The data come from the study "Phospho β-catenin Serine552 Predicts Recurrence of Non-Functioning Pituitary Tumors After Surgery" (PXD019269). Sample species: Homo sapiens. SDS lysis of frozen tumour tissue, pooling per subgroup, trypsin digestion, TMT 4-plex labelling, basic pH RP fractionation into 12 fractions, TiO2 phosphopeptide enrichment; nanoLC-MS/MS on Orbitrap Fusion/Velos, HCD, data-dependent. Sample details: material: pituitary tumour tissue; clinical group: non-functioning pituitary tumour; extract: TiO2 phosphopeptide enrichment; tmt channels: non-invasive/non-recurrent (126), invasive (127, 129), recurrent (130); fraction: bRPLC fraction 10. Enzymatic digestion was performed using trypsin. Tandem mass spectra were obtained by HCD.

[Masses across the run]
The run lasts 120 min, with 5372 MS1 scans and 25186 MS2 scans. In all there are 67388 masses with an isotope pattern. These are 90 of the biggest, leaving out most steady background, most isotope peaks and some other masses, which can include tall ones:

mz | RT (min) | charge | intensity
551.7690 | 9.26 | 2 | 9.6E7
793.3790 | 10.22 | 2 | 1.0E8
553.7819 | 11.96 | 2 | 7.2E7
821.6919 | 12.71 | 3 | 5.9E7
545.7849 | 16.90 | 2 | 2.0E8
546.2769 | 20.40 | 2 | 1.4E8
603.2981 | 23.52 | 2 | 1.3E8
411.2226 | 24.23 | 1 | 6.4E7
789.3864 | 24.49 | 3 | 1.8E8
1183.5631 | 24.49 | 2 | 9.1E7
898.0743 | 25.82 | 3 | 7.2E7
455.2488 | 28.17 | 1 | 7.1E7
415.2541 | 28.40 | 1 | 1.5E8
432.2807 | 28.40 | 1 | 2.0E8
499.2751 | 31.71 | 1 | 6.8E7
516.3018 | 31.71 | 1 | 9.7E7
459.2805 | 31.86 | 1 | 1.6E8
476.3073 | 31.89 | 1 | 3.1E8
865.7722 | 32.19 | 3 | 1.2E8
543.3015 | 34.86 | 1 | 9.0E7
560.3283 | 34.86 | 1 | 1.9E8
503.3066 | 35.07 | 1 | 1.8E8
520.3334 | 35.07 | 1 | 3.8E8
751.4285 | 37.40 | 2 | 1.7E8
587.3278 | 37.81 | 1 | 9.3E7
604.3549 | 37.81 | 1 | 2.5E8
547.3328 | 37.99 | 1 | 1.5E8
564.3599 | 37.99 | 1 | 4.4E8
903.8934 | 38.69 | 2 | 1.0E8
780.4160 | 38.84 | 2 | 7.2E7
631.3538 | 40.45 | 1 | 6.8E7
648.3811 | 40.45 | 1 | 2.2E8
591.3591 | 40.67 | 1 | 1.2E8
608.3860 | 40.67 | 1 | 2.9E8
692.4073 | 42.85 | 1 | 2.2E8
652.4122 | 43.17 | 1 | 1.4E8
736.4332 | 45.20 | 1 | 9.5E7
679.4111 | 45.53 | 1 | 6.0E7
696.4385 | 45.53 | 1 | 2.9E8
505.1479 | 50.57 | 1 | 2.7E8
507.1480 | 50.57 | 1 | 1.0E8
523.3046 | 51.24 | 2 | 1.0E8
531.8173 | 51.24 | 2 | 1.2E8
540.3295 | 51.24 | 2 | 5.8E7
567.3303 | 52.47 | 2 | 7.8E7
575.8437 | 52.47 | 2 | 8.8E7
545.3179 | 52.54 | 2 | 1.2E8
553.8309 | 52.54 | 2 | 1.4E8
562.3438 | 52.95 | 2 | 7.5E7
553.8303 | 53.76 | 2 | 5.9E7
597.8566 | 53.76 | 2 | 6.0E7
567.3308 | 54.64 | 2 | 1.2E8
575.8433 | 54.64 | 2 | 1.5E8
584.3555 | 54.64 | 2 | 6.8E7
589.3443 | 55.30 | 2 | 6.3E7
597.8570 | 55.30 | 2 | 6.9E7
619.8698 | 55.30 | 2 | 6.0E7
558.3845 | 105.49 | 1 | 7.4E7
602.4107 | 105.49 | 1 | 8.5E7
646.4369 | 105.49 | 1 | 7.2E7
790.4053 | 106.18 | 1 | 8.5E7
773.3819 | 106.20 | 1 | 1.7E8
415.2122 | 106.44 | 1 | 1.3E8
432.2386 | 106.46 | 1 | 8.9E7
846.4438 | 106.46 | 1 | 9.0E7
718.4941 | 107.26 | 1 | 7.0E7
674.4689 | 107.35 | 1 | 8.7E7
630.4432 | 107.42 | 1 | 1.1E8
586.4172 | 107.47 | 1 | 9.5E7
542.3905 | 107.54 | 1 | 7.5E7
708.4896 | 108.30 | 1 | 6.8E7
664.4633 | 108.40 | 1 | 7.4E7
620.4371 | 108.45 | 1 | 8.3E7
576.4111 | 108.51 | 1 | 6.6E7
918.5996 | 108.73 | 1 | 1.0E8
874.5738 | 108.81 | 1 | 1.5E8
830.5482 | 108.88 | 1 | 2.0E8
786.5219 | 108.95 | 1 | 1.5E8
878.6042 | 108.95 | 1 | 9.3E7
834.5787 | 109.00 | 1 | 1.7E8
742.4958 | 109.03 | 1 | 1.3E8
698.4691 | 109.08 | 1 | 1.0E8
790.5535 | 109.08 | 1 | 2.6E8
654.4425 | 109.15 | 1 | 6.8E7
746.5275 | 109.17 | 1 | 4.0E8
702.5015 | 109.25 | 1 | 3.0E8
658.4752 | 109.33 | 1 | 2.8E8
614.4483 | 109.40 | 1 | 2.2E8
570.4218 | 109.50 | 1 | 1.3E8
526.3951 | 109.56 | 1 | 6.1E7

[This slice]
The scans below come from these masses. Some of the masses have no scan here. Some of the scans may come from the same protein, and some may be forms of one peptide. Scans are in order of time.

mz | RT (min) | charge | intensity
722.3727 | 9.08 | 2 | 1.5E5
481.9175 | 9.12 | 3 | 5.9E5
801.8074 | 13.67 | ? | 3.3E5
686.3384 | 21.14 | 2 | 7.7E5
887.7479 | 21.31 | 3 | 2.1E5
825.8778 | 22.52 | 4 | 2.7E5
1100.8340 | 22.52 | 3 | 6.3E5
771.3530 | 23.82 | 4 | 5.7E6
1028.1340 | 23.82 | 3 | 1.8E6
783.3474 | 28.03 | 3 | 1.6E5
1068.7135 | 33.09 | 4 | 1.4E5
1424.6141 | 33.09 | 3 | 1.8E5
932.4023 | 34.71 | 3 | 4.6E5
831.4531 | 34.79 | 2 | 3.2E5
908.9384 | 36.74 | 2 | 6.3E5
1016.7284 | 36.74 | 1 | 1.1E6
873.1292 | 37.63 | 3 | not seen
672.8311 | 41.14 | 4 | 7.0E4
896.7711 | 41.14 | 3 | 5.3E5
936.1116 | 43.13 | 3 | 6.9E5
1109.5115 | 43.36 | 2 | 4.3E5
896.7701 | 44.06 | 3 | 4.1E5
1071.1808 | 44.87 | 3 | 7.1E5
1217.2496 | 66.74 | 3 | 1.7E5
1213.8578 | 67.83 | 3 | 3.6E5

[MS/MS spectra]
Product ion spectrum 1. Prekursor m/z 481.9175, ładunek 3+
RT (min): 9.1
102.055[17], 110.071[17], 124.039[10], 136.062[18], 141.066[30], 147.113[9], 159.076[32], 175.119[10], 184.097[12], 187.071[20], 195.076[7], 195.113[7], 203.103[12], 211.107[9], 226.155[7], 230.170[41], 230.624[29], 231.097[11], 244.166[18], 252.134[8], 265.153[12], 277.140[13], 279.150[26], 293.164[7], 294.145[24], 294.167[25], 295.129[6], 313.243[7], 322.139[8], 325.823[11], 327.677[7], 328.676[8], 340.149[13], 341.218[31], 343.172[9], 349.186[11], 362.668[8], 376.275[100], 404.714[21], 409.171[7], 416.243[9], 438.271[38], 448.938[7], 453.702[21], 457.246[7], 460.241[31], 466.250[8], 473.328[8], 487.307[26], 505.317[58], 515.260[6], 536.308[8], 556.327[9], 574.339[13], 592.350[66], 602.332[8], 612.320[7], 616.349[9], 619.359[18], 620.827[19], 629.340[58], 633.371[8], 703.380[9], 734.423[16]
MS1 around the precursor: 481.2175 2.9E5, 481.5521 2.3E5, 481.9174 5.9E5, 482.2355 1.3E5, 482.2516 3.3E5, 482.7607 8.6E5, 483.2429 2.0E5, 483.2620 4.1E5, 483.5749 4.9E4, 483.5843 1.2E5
Peptide: GEGERPAQNEK[TMT6plex]
Certainty: high
Source protein: Heterogeneous nuclear ribonucleoprotein M (HNRNPM, P52272)
Fragment ions: 376.275 is y1, 505.317 is y2, 629.340 is y9++, 230.170 is cleaved tag, 159.076 is a2, 487.307 is y2-H2O, 187.071 is b2, 620.827 is y9-NH3++, 619.359 is y3, 102.055 is immonium E, 343.172 is internal-GER, 602.332 is y3-NH3, 536.308 is y7++

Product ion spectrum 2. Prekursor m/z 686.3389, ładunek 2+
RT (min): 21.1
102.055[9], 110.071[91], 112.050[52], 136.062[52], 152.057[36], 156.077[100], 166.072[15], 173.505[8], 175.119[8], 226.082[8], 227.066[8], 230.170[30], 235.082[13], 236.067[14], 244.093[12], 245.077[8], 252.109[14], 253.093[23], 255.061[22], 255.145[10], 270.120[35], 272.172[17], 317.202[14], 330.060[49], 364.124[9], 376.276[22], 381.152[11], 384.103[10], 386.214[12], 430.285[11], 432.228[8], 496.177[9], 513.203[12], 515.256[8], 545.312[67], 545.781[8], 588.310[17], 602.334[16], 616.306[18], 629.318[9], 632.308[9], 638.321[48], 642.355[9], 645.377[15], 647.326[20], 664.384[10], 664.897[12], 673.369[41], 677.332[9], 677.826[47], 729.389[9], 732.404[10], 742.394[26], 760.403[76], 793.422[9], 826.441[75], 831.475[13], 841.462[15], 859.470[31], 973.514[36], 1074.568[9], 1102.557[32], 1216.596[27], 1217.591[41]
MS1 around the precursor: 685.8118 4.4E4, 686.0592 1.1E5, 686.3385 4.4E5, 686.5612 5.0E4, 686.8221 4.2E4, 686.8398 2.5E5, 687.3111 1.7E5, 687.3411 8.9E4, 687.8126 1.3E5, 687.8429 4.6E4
Peptide: [TMT6plex]-SLDGASVNENH
Certainty: high
Source protein: Isoform 2 of Band 4.1-like protein 3 (EPB41L3, Q9Y2J2-2) (or a close relative)
Fragment ions: 156.077 is y1, 110.071 is immonium H, 760.403 is b6, 545.312 is b3, 677.826 is precursor-NH3++, 673.369 is b5, 973.514 is b8, 270.120 is y2, 1102.557 is b9, 859.470 is b7, 230.170 is cleaved tag, 1216.596 is b10, 742.394 is b6-H2O, 253.093 is y2-NH3, 602.334 is b4, 645.377 is a5, 841.462 is b7-H2O, 317.202 is b1, 252.109 is y2-H2O, 831.475 is a7, 513.203 is y4, 244.093 is internal-NE, 430.285 is b2, 381.152 is y3-H2O, 732.404 is a6, 496.177 is y4-NH3, 677.332 is precursor-H2O++, 102.055 is immonium E, 1074.568 is a9, 226.082 is internal-NE-H2O

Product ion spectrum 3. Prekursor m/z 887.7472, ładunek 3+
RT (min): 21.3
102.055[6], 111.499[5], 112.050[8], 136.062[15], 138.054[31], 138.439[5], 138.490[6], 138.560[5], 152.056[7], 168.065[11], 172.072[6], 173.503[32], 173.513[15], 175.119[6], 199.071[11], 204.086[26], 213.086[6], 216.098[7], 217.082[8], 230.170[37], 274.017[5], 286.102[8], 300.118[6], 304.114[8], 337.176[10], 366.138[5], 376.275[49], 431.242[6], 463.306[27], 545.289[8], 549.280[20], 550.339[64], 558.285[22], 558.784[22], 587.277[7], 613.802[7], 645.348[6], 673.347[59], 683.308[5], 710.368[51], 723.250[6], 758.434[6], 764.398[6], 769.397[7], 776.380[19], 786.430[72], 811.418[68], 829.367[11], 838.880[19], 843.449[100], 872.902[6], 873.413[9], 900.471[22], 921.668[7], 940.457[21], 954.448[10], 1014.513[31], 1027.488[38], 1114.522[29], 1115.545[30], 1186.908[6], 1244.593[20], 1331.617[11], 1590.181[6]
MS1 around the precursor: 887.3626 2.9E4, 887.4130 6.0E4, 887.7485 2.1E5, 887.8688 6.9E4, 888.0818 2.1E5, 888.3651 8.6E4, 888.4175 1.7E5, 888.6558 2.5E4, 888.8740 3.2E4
Peptide: [TMT6plex]-NSNQLGGNTESSESSETC[Carbamidomethyl]SSK[TMT6plex]
Certainty: high
Source protein: CCR4-NOT transcription complex subunit 10 (CNOT10, Q9H9A5)
Fragment ions: 843.449 is b6, 786.430 is b5, 811.418 is y5, 550.339 is y3, 673.347 is b4, 710.368 is y4, 376.275 is y1, 1027.488 is y7, 230.170 is cleaved tag, 1014.513 is b8, 1114.522 is y8, 463.306 is y2, 900.471 is b7, 940.457 is y6, 1244.593 is b10, 199.071 is internal-ES-H2O, 545.289 is b3, 304.114 is internal-ESS, 286.102 is internal-ESS-H2O, 217.082 is internal-ES, 769.397 is b5-NH3, 216.098 is internal-NT, 645.348 is a4, 758.434 is a5, 102.055 is immonium E, 172.072 is internal-GN, 431.242 is b2

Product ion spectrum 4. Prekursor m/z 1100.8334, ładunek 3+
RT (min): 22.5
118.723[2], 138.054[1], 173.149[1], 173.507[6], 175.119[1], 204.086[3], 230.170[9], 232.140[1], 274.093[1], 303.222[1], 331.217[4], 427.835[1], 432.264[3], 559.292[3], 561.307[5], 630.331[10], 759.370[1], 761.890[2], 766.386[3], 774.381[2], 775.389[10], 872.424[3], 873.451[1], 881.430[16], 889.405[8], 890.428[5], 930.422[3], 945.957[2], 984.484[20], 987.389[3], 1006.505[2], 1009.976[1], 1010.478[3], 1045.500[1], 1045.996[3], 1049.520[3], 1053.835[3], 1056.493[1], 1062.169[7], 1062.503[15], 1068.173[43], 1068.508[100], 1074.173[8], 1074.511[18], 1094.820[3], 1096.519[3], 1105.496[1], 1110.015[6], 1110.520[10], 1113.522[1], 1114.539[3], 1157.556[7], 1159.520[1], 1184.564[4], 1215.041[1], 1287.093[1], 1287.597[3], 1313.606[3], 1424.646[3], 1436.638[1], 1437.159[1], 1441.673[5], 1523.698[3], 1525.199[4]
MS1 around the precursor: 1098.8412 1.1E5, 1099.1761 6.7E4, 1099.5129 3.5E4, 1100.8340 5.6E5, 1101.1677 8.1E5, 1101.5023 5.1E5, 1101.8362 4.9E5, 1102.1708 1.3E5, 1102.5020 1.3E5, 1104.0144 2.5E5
Peptide: [TMT6plex]-TTES[Phospho]GSDSESK[TMT6plex]PDQEAEPQEAAGAQGR
Certainty: low
Other possibilities: [TMT6plex]-TTESGS[Phospho]DSESK[TMT6plex]PDQEAEPQEAAGAQGR - low
Source protein: Isoform 2 of Band 4.1-like protein 3 (EPB41L3, Q9Y2J2-2) (or a close relative)
Fragment ions (top candidate): 1068.508 is precursor-H3PO4+++ M+1, 1068.173 is precursor-H3PO4+++, 984.484 is y10, 881.430 is b13-H3PO4++, 630.331 is y7, 775.389 is b11-H3PO4++, 1110.520 is b17-H3PO4++ M+1, 230.170 is cleaved tag, 889.405 is b7-H3PO4, 1157.556 is y20++, 1110.015 is b17-H3PO4++, 1441.673 is y14, 561.307 is b3, 331.217 is b1, 1184.564 is y12, 1287.597 is y23++ M+1, 432.264 is b2, 1049.520 is y18++, 1313.606 is y13, 1094.820 is precursor-H2O+++, 1045.996 is b16-H3PO4++ M+1, 559.292 is y6, 1424.646 is y14-NH3, 987.389 is b7, 930.422 is b13++, 774.381 is b6-H3PO4, 1113.522 is y11, 1287.093 is y23++, 1045.500 is b16-H3PO4++, 232.140 is y2, 1009.976 is b15-H3PO4++, 303.222 is a1, 175.119 is y1, 759.370 is y8

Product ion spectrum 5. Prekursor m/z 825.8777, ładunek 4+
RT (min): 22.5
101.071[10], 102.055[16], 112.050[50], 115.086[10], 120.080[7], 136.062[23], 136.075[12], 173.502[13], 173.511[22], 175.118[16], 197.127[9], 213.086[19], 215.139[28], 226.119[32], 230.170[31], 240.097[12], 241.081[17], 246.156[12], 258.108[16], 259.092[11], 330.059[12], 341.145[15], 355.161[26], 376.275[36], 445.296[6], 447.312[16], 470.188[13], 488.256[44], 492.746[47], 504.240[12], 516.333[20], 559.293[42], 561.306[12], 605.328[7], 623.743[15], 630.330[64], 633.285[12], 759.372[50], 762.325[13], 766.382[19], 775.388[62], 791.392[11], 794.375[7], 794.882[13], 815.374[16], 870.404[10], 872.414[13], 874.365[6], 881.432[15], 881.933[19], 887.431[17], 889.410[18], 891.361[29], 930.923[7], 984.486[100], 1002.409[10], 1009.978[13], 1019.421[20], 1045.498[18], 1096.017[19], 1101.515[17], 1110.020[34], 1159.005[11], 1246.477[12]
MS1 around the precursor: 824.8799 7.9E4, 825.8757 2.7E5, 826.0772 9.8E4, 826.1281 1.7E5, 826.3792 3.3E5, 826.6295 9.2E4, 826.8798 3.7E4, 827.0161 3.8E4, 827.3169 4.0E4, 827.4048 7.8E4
Peptide: [TMT6plex]-TTES[Phospho]GSDSESK[TMT6plex]PDQEAEPQEAAGAQGR
Certainty: medium
Other possibilities: [TMT6plex]-TTESGS[Phospho]DSESK[TMT6plex]PDQEAEPQEAAGAQGR - very low
Source protein: Isoform 2 of Band 4.1-like protein 3 (EPB41L3, Q9Y2J2-2) (or a close relative)
Fragment ions (top candidate): 984.486 is y10, 630.330 is y7, 775.388 is b11-H3PO4++, 759.372 is y8, 492.746 is y10++, 488.256 is y5, 559.293 is y6, 1110.020 is b17-H3PO4++, 226.119 is internal-PQ, 230.170 is cleaved tag, 355.161 is internal-EPQ, 881.933 is b13-H3PO4++ M+1, 213.086 is internal-PD, 1045.498 is b16-H3PO4++, 889.410 is b7-H3PO4, 887.431 is y9, 815.374 is b11-H2O++, 102.055 is immonium E, 258.108 is internal-QE, 175.118 is y1, 341.145 is internal-PDQ, 881.432 is b13-H3PO4++, 470.188 is internal-PDQE, 1009.978 is b15-H3PO4++, 561.306 is b3, 240.097 is internal-QE-H2O, 1159.005 is b17++, 870.404 is y9-NH3, 101.071 is immonium Q, 445.296 is internal-SK[TMT6plex]

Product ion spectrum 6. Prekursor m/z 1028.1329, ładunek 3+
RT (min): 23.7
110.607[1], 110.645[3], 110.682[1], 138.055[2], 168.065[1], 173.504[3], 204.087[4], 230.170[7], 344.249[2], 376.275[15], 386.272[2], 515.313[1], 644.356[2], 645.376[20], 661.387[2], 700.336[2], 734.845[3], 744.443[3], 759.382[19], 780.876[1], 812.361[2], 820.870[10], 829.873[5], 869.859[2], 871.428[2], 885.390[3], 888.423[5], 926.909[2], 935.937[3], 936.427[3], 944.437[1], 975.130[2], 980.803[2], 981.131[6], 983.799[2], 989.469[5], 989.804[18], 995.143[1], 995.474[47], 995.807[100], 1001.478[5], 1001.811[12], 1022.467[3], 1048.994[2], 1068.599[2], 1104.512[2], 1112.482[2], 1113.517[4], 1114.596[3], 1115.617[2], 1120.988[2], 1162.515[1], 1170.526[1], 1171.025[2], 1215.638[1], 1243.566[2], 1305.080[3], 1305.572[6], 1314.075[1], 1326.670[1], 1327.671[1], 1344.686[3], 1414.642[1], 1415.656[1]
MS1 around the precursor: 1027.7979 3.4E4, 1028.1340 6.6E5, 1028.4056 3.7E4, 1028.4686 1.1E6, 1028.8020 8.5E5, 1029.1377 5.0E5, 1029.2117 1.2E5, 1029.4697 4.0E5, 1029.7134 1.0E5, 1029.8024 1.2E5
Peptide: [TMT6plex]-REEDEPEERS[Phospho]GDETPGSEVPGDK[TMT6plex]
Certainty: high
Source protein: Heterogeneous nuclear ribonucleoprotein U-like protein 2 (HNRNPUL2, Q1KMD3)
Fragment ions: 995.807 is precursor-H3PO4+++ M+1, 995.474 is precursor-H3PO4+++, 645.376 is y4, 759.382 is b4, 376.275 is y1, 820.870 is b12-H3PO4++, 230.170 is cleaved tag, 1305.572 is b22-H3PO4++ M+1, 888.423 is b5, 1113.517 is y19-H3PO4++, 1114.596 is y9, 744.443 is y5, 1022.467 is precursor-NH3+++, 734.845 is b10-H3PO4++, 1305.080 is b22-H3PO4++, 885.390 is b13-H3PO4++, 1344.686 is y11, 1048.994 is y18-H3PO4++, 871.428 is y15-H3PO4++, 1171.025 is y20-H3PO4++, 386.272 is b1, 700.336 is b9++, 644.356 is b3, 869.859 is b12++, 1120.988 is b18-H3PO4++, 1243.566 is b8, 1162.515 is y19++, 515.313 is b2, 1327.671 is y11-NH3, 1326.670 is y11-H2O, 1215.638 is y10, 1170.526 is b19-H3PO4++

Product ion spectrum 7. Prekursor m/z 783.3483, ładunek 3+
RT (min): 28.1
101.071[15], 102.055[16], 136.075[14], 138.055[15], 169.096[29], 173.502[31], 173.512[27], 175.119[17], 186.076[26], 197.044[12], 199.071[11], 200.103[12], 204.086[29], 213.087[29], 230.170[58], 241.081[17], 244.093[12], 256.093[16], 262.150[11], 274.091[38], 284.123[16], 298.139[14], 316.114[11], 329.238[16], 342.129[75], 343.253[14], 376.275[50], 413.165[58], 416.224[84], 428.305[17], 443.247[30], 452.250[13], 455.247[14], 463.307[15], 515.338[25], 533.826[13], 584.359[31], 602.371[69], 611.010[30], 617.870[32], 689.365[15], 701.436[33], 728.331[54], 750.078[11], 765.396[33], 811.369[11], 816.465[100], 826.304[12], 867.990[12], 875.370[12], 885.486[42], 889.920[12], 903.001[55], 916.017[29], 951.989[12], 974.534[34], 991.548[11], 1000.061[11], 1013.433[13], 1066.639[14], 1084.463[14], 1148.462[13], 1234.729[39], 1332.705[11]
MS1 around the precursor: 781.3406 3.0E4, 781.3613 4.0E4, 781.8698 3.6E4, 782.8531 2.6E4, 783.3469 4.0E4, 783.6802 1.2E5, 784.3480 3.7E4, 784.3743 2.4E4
Peptide: [TMT6plex]-VVSSVDSAQASDM[Oxidation]GGES[Phospho]PGSR
Certainty: high
Source protein: Lipopolysaccharide-responsive and beige-like anchor protein (LRBA, P50851)
Fragment ions: 816.465 is b6, 416.224 is y4, 602.371 is b4, 230.170 is cleaved tag, 728.331 is y8-H3PO4, 885.486 is b7-H2O, 974.534 is b8, 701.436 is b5, 584.359 is b4-H2O, 515.338 is b3, 428.305 is b2, 175.119 is y1, 329.238 is b1, 102.055 is immonium E, 101.071 is immonium Q, 1148.462 is y12-H3PO4, 244.093 is internal-GGE, 200.103 is y4-NH3++, 875.370 is y9-H3PO4, 826.304 is y8, 262.150 is y2

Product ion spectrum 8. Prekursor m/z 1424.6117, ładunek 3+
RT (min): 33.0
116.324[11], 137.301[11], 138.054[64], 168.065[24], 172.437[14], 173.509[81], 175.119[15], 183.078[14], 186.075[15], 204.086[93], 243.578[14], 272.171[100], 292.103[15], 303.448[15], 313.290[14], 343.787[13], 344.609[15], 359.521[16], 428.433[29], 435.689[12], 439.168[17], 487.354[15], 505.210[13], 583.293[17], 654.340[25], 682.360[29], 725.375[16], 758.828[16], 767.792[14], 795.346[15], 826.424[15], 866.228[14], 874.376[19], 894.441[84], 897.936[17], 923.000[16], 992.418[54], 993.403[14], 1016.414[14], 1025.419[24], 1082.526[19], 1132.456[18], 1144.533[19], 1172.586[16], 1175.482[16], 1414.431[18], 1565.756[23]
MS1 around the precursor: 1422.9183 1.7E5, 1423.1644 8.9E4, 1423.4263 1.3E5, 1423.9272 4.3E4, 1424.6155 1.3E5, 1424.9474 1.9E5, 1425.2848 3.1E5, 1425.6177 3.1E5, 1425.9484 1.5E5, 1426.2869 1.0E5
Peptide: [TMT6plex]-EGTHATC[Carbamidomethyl]ASEEGGTESSESGSSLQPLSADSTPDVNQS[Phospho]PR
Certainty: fairly high
Source protein: MAP kinase-activating death domain protein (MADD, Q8WXG6)
Fragment ions: 272.171 is y2, 894.441 is y8-H3PO4, 992.418 is y8, 682.360 is y6-H3PO4, 654.340 is b4, 1025.419 is b18++, 1565.756 is y15-H3PO4, 1082.526 is y10-H3PO4, 1144.533 is b9, 583.293 is y5-H3PO4, 439.168 is y3, 758.828 is b13++, 725.375 is b5, 1175.482 is b22-H2O++, 826.424 is b6, 175.119 is y1, 1016.414 is b18-H2O++

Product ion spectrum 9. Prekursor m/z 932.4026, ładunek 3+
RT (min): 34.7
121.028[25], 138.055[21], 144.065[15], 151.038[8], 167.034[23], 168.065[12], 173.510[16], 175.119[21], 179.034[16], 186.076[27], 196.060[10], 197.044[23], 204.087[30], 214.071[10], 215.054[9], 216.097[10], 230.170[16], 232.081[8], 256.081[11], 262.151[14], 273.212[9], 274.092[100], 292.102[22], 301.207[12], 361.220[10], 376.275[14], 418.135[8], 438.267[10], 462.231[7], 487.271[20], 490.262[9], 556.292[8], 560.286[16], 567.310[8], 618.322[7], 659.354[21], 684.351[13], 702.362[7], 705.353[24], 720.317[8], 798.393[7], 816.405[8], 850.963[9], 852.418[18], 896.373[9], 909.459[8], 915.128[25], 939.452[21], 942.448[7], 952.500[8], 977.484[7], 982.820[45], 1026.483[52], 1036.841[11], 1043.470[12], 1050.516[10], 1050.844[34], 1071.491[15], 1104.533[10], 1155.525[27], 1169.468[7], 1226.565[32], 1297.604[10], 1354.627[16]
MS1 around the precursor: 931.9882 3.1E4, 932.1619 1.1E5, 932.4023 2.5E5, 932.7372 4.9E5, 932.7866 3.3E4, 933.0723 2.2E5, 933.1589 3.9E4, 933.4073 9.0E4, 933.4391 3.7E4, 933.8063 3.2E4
Peptide: [TMT6plex]-AADSQNS[Phospho]GEGNTGAAESSFSQEVSR
Certainty: medium
Other possibilities: [TMT6plex]-AADS[Phospho]QNSGEGNTGAAESSFSQEVSR - very low
Source protein: Nucleoprotein TPR (TPR, P12270)
Fragment ions (top candidate): 1026.483 is y9, 1226.565 is y11, 1155.525 is y10, 705.353 is y6, 939.452 is y8, 175.119 is y1, 487.271 is b3, 852.418 is y7, 230.170 is cleaved tag, 1354.627 is y13, 1071.491 is b9-H3PO4, 262.151 is y2, 684.351 is b5-H2O, 301.207 is b1, 1297.604 is y12, 361.220 is y3, 490.262 is y4, 273.212 is a1, 816.405 is b6, 556.292 is b4-H2O, 702.362 is b5, 618.322 is y5, 798.393 is b6-H2O, 1169.468 is b9, 942.448 is b8-H3PO4

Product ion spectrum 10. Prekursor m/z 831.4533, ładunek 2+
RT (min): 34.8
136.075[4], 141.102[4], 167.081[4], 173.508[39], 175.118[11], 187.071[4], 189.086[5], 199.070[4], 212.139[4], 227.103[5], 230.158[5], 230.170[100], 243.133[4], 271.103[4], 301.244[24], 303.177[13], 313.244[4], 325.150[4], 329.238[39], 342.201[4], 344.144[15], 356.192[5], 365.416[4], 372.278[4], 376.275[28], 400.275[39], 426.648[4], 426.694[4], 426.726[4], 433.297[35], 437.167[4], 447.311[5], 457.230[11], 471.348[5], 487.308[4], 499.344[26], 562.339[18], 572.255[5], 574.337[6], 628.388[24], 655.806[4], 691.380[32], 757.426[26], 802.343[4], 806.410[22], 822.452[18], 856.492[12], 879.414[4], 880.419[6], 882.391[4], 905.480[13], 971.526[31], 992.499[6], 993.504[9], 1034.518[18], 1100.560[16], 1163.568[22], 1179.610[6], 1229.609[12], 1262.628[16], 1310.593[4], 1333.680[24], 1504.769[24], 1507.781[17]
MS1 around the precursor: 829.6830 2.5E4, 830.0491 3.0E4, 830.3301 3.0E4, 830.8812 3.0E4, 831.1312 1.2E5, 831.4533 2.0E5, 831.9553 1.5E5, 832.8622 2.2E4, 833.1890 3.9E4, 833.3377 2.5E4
Peptide: [TMT6plex]-VAVEEVDEEGK[TMT6plex]
Certainty: high
Source protein: Prelamin-A/C (LMNA, P02545)
Fragment ions: 230.170 is cleaved tag, 400.275 is b2, 329.238 is b1, 433.297 is y2, 691.380 is y4, 971.526 is b7, 376.275 is y1, 499.344 is b3, 757.426 is b5, 628.388 is b4, 1333.680 is y10, 301.244 is a1, 1163.568 is y8, 806.410 is y5, 822.452 is precursor-H2O++, 562.339 is y3, 1034.518 is y7, 1262.628 is y9, 1100.560 is b8, 344.144 is internal-EVD, 905.480 is y6, 1229.609 is b9, 856.492 is b6, 457.230 is internal-VEEV, 471.348 is a3, 372.278 is a2, 187.071 is internal-EG

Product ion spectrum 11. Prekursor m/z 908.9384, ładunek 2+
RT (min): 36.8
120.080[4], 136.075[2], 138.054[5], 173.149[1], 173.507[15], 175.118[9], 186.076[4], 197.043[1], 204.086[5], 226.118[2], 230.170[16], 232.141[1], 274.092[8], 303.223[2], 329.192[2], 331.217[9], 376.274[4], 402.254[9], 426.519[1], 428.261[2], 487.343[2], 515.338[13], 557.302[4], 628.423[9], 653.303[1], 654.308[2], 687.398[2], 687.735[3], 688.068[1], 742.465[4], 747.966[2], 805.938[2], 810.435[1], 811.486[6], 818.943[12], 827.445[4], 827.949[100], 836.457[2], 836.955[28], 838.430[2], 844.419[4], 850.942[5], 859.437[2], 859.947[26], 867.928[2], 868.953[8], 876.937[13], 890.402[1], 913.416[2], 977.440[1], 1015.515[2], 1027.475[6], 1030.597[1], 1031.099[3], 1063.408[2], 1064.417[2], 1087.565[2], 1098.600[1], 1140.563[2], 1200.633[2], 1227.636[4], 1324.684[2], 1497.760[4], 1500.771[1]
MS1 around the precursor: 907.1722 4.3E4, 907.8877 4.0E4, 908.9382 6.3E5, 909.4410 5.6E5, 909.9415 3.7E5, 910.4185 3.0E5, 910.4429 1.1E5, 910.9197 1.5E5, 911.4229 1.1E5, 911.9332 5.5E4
Peptide: [TMT6plex]-TALINS[Phospho]TGEEVAM[Oxidation]R
Certainty: medium
Other possibilities: [TMT6plex]-TALINST[Phospho]GEEVAM[Oxidation]R - very low
Source protein: Prelamin-A/C (LMNA, P02545)
Fragment ions (top candidate): 859.947 is precursor-H3PO4++, 230.170 is cleaved tag, 515.338 is b3, 876.937 is precursor-CH4SO++, 628.423 is b4, 402.254 is b2, 331.217 is b1, 175.118 is y1, 811.486 is b6-H3PO4, 742.465 is b5, 1227.636 is b10-H3PO4, 557.302 is y5-CH4SO, 844.419 is y8-CH4SO, 428.261 is y4-CH4SO, 487.343 is a3, 329.192 is y3-CH4SO, 303.223 is a1, 890.402 is y8-H2O, 1098.600 is b9-H3PO4, 977.440 is y9-H3PO4

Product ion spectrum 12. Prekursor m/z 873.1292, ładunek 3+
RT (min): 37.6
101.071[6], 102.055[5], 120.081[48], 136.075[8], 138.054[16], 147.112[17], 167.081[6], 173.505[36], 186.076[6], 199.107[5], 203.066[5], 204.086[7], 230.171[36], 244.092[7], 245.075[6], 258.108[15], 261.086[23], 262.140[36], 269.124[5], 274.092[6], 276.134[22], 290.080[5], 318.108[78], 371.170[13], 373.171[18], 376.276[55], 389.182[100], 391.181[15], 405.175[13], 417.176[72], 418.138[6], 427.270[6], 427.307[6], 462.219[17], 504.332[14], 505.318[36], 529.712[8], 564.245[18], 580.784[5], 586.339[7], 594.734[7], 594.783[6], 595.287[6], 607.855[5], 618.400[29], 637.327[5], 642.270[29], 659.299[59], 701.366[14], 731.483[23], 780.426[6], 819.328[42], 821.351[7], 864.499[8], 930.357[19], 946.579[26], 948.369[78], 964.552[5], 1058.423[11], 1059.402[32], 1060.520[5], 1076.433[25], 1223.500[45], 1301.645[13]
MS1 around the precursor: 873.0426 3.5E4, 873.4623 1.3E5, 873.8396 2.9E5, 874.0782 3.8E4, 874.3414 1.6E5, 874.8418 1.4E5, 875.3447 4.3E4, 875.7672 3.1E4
Peptide: QLDDK[TMT6plex]DDEINQQSQLIEK[TMT6plex]
Certainty: fairly high
Source protein: Kinesin heavy chain isoform 5A (KIF5A, Q12840)
Fragment ions: 376.276 is y1, 230.171 is cleaved tag, 505.318 is y2, 618.400 is y3, 946.579 is y6, 731.483 is y4, 1301.645 is b9, 595.287 is b8++ M+1, 101.071 is a1, 594.783 is b8++, 102.055 is immonium E

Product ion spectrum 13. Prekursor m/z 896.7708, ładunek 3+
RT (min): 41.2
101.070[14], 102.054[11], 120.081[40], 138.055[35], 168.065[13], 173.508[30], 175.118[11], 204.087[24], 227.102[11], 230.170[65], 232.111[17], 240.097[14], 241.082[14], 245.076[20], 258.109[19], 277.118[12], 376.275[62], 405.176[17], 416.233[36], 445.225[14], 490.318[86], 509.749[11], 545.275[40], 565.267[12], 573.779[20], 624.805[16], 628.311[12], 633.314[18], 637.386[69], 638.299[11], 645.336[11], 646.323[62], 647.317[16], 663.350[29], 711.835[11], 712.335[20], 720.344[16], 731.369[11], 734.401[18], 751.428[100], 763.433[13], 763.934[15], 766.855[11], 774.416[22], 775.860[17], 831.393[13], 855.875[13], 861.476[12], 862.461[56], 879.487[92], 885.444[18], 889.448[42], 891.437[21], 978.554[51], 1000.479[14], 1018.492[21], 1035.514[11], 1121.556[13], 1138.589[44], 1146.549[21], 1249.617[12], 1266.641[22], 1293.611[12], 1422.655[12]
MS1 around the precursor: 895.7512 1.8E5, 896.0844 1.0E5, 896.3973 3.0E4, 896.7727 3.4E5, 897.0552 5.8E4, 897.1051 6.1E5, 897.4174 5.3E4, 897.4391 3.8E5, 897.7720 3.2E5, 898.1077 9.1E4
Peptide: ADETK[TMT6plex]DEQFEQC[Carbamidomethyl]VQNFNK[TMT6plex]
Certainty: high
Source protein: Myc box-dependent-interacting protein 1 (BIN1, O00499)
Fragment ions: 751.428 is y4, 879.487 is y5, 490.318 is y2, 637.386 is y3, 230.170 is cleaved tag, 376.275 is y1, 862.461 is y5-NH3, 978.554 is y6, 1138.589 is y7, 889.448 is b6, 120.081 is immonium F, 774.416 is b5, 1266.641 is y8, 1146.549 is b8, 1018.492 is b7, 891.437 is y12-H2O++, 573.779 is b8++, 245.076 is internal-DE, 258.109 is internal-EQ, 734.401 is y4-NH3, 405.176 is internal-EQF, 775.860 is b11++, 647.317 is b9++, 1000.479 is b7-H2O, 101.070 is immonium Q, 445.225 is b6++, 240.097 is internal-EQ-H2O, 1121.556 is y7-NH3, 855.875 is b12++, 1249.617 is y8-NH3, 1293.611 is b9, 1422.655 is b10, 565.267 is b8-NH3++, 277.118 is internal-FE, 102.054 is immonium E, 638.299 is b9-H2O++, 766.855 is b11-H2O++, 711.835 is b10++, 509.749 is b7++

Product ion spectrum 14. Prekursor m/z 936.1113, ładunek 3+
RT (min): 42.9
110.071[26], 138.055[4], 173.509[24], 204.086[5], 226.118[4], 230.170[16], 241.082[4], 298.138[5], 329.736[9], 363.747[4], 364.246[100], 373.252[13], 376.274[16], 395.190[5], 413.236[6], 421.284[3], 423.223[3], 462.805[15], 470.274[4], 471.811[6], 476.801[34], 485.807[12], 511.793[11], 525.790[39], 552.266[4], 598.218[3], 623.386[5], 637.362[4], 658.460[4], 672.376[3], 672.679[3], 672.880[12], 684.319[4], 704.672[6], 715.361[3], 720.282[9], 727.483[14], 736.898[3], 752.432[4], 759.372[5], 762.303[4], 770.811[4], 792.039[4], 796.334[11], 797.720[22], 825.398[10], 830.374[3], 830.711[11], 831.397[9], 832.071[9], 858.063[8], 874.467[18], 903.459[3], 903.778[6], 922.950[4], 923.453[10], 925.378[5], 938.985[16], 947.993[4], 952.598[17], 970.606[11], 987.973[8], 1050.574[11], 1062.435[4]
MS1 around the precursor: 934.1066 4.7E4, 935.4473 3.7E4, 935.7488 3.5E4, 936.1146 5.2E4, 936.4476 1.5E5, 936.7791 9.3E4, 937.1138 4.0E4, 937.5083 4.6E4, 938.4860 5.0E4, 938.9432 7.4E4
Peptide: [TMT6plex]-AK[TMT6plex]S[Phospho]PQPPVEEEDEHFDDTVV
Certainty: fairly high
Source protein: Heterogeneous nuclear ribonucleoprotein U (HNRNPU, Q00839)
Fragment ions: 364.246 is b3-H3PO4++, 525.790 is b5++, 476.801 is b5-H3PO4++, 110.071 is immonium H, 874.467 is b12-H3PO4++, 952.598 is b5-H3PO4, 230.170 is cleaved tag, 938.985 is b13-H3PO4++, 727.483 is b3-H3PO4, 1050.574 is b5, 923.453 is b12++, 329.736 is b2++, 987.973 is b13++, 413.236 is b3++, 623.386 is b8-H3PO4++, 226.118 is internal-PQ, 552.266 is internal-PPVEE, 658.460 is b2, 752.432 is b10-H3PO4++, 672.376 is b8++, 423.223 is internal-PPVE, 736.898 is b9++, 903.459 is precursor-H3PO4+++

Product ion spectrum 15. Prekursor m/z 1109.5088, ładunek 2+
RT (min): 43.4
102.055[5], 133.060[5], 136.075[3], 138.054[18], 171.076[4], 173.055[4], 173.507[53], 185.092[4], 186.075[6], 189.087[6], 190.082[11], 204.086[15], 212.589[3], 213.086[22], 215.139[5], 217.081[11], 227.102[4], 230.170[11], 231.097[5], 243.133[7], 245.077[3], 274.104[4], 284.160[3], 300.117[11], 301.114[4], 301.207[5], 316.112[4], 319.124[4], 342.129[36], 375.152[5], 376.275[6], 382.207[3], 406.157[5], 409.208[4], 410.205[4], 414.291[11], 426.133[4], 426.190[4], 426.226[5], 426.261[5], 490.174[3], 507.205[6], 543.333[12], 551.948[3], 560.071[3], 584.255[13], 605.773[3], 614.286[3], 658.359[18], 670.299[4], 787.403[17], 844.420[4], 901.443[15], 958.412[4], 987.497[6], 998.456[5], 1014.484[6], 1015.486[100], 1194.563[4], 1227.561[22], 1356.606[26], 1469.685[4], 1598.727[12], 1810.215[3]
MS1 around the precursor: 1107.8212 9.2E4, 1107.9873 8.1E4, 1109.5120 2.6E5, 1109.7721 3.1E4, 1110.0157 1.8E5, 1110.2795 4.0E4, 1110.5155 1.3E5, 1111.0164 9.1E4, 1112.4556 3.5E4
Peptide: [TMT6plex]-AIEDEGGNPDEIEITSEGN
Certainty: high
Source protein: Scaffold attachment factor B1 (SAFB, Q15424)
Fragment ions: 1015.486 is b8, 342.129 is internal-PDE, 1356.606 is b11, 1227.561 is b10, 213.086 is internal-PD, 658.359 is b4, 787.403 is b5, 901.443 is b7, 584.255 is internal-PDEIE, 1598.727 is b13, 543.333 is b3, 230.170 is cleaved tag, 190.082 is y2, 414.291 is b2, 217.081 is internal-SE, 243.133 is internal-IE, 507.205 is y5, 189.087 is internal-TS, 987.497 is a8, 301.207 is b1, 406.157 is y4, 375.152 is internal-TSEG, 215.139 is internal-IT, 102.055 is immonium E, 998.456 is b8-NH3, 133.060 is y1, 319.124 is y3, 844.420 is b6, 185.092 is internal-PD-CO, 274.104 is internal-SEG, 301.114 is y3-H2O, 1469.685 is b12, 171.076 is internal-TS-H2O, 173.055 is y2-NH3, 490.174 is y5-NH3, 245.077 is internal-ED

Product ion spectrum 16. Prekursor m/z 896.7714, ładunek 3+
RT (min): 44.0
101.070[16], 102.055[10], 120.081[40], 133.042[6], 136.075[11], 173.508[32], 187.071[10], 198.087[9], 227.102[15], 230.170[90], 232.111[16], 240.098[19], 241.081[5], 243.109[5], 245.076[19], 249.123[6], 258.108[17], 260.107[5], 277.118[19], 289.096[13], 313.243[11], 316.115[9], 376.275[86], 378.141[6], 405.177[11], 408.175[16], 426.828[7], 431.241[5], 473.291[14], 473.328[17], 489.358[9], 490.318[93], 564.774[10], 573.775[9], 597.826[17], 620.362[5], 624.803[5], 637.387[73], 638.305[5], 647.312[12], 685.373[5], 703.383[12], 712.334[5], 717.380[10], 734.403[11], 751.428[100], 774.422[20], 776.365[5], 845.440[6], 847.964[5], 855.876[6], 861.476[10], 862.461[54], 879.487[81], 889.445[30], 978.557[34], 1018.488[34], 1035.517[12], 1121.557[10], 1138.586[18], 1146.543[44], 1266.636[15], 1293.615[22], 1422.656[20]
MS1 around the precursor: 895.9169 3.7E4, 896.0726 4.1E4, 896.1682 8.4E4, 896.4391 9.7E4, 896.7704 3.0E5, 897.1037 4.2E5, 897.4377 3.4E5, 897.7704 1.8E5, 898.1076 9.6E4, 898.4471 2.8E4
Same precursor as scan 13, but 3 min later. Shared peaks include that scan's y1, y2, y3, y4, y5, y6, y7 and y8.
Peptide: ADETK[TMT6plex]DEQFEQC[Carbamidomethyl]VQNFNK[TMT6plex]
Certainty: high
Source protein: Myc box-dependent-interacting protein 1 (BIN1, O00499)
Fragment ions: 751.428 is y4, 490.318 is y2, 230.170 is cleaved tag, 376.275 is y1, 879.487 is y5, 637.387 is y3, 862.461 is y5-NH3, 1146.543 is b8, 120.081 is immonium F, 978.557 is y6, 1018.488 is b7, 889.445 is b6, 1293.615 is b9, 774.422 is b5, 1422.656 is b10, 245.076 is internal-DE, 240.098 is internal-EQ-H2O, 277.118 is internal-FE, 1138.586 is y7, 258.108 is internal-EQ, 232.111 is internal-C[Carbamidomethyl]V-CO, 101.070 is immonium Q, 1266.636 is y8, 473.291 is y2-NH3, 289.096 is internal-QC[Carbamidomethyl], 703.383 is internal-DETK[TMT6plex], 647.312 is b9++, 734.403 is y4-NH3, 405.177 is internal-EQF, 564.774 is b8-H2O++, 187.071 is b2, 102.055 is immonium E, 1121.557 is y7-NH3, 316.115 is b3, 573.775 is b8++, 855.876 is b12++, 249.123 is internal-FE-CO, 133.042 is immonium C(cam), 620.362 is y3-NH3, 243.109 is internal-QN, 638.305 is b9-H2O++, 260.107 is internal-C[Carbamidomethyl]V

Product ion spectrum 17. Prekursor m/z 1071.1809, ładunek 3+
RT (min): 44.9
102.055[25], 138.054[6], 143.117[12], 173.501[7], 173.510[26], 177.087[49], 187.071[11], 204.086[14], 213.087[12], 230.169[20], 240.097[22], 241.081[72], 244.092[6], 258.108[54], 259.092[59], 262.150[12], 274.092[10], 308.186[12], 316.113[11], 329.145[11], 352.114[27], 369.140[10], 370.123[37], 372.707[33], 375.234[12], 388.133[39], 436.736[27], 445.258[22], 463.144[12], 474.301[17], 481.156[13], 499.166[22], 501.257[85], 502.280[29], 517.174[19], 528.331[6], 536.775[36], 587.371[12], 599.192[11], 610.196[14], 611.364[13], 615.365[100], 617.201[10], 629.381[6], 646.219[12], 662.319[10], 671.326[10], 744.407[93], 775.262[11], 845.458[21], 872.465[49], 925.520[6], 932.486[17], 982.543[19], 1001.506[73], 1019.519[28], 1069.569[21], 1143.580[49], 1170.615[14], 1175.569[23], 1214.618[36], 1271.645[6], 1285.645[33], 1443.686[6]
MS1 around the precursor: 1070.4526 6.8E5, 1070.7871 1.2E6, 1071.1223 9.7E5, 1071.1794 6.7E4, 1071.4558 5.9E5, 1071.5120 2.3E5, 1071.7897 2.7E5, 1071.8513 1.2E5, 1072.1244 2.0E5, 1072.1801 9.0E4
Peptide: [TMT6plex]-ALNTTDSSSS[Phospho]PSLADGIDTSGGGSIHVISR
Certainty: medium
Other possibilities: [TMT6plex]-ALNTTDSSS[Phospho]SPSLADGIDTSGGGSIHVISR - very low; [TMT6plex]-ALNTTDSSSSPS[Phospho]LADGIDTSGGGSIHVISR - very low
Source protein: Nuclear receptor subfamily 2 group C member 2 (NR2C2, P49116)
Fragment ions (top candidate): 1001.506 is b8-H2O, 1285.645 is y13, 1019.519 is b8, 1175.569 is b10-H3PO4, 845.458 is b6, 1069.569 is y11, 230.169 is cleaved tag, 982.543 is y10, 474.301 is y4, 932.486 is b7, 1170.615 is y12, 611.364 is y5, 262.150 is y2, 375.234 is y3, 925.520 is y9, 629.381 is b4, 528.331 is b3, 244.092 is internal-ADG

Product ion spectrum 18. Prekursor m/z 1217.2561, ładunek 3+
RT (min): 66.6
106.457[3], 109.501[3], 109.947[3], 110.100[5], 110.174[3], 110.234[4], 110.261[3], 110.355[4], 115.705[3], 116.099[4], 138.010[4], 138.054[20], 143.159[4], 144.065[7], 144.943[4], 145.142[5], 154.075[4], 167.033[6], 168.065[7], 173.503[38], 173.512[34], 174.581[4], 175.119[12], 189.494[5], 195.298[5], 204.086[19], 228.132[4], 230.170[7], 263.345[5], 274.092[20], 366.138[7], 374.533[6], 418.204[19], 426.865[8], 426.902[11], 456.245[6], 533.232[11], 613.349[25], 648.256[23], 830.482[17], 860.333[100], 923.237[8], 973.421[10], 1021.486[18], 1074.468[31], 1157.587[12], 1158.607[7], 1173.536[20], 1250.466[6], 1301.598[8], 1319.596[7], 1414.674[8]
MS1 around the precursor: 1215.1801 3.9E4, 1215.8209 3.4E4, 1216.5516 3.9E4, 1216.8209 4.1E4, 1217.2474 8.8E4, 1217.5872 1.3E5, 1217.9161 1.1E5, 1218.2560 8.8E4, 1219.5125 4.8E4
Peptide: [TMT6plex]-INSS[Phospho]PNVNTTASGVEDLNIIQVTIPDDDNER
Certainty: medium
Other possibilities: [TMT6plex]-INS[Phospho]SPNVNTTASGVEDLNIIQVTIPDDDNER - very low
Source protein: General transcription factor II-I (GTF2I, P78347)
Fragment ions (top candidate): 860.333 is y7, 1074.468 is y9, 613.349 is b4-H3PO4, 648.256 is y5, 1173.536 is y10, 418.204 is y3, 1021.486 is b7, 175.119 is y1, 533.232 is y4, 973.421 is y8, 1301.598 is y11, 1414.674 is y12, 230.170 is cleaved tag, 456.245 is internal-DLNI, 228.132 is internal-LN

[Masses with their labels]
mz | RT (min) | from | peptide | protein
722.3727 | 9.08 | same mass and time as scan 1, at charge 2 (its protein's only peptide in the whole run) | GEGERPAQNEK[TMT6plex] | HNRNPM (rests on one peptide)
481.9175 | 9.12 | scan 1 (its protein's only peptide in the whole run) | GEGERPAQNEK[TMT6plex] | HNRNPM (rests on one peptide)
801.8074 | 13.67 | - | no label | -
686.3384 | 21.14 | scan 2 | [TMT6plex]-SLDGASVNENH | EPB41L3 (or a close relative)
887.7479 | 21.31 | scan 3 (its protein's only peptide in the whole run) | [TMT6plex]-NSNQLGGNTESSESSETC[Carbamidomethyl]SSK[TMT6plex] | CNOT10 (rests on one peptide)
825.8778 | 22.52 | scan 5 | [TMT6plex]-TTES[Phospho]GSDSESK[TMT6plex]PDQEAEPQEAAGAQGR (site uncertain) | EPB41L3 (or a close relative)
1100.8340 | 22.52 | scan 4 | [TMT6plex]-TTES[Phospho]GSDSESK[TMT6plex]PDQEAEPQEAAGAQGR (site uncertain) | EPB41L3 (or a close relative)
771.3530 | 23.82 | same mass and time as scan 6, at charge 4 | [TMT6plex]-REEDEPEERS[Phospho]GDETPGSEVPGDK[TMT6plex] | HNRNPUL2
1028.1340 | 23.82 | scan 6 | [TMT6plex]-REEDEPEERS[Phospho]GDETPGSEVPGDK[TMT6plex] | HNRNPUL2
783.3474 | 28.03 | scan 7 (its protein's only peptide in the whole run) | [TMT6plex]-VVSSVDSAQASDM[Oxidation]GGES[Phospho]PGSR | LRBA (rests on one peptide)
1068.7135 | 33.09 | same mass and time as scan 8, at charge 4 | [TMT6plex]-EGTHATC[Carbamidomethyl]ASEEGGTESSESGSSLQPLSADSTPDVNQS[Phospho]PR | MADD
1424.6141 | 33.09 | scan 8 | [TMT6plex]-EGTHATC[Carbamidomethyl]ASEEGGTESSESGSSLQPLSADSTPDVNQS[Phospho]PR | MADD
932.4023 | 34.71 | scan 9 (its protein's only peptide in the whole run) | [TMT6plex]-AADSQNS[Phospho]GEGNTGAAESSFSQEVSR (site uncertain) | TPR (rests on one peptide)
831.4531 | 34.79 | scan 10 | [TMT6plex]-VAVEEVDEEGK[TMT6plex] | LMNA
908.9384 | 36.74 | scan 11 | [TMT6plex]-TALINS[Phospho]TGEEVAM[Oxidation]R (site uncertain) | LMNA
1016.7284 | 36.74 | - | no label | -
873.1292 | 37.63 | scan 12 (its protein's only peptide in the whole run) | QLDDK[TMT6plex]DDEINQQSQLIEK[TMT6plex] | KIF5A (rests on one peptide)
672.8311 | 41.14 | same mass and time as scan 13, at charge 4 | ADETK[TMT6plex]DEQFEQC[Carbamidomethyl]VQNFNK[TMT6plex] | BIN1
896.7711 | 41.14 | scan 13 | ADETK[TMT6plex]DEQFEQC[Carbamidomethyl]VQNFNK[TMT6plex] | BIN1
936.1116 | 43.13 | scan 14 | [TMT6plex]-AK[TMT6plex]S[Phospho]PQPPVEEEDEHFDDTVV | HNRNPU
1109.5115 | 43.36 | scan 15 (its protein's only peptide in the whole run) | [TMT6plex]-AIEDEGGNPDEIEITSEGN | SAFB (rests on one peptide)
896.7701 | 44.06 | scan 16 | ADETK[TMT6plex]DEQFEQC[Carbamidomethyl]VQNFNK[TMT6plex] | BIN1
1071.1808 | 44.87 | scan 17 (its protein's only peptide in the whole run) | [TMT6plex]-ALNTTDSSSS[Phospho]PSLADGIDTSGGGSIHVISR (site uncertain) | NR2C2 (rests on one peptide)
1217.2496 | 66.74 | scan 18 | [TMT6plex]-INSS[Phospho]PNVNTTASGVEDLNIIQVTIPDDDNER (site uncertain) | GTF2I
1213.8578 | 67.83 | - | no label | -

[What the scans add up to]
- Scans 2, 4 and 5: 2 peptides of Isoform 2 of Band 4.1-like protein 3 (EPB41L3, Q9Y2J2-2). These scans cover residues 2-28 and 443-453 of its 865 residues. Each could also come from a close relative.
- Scans 10 and 11: 2 peptides of Prelamin-A/C (LMNA, P02545). These scans cover residues 440-450 and 528-541 of its 664 residues.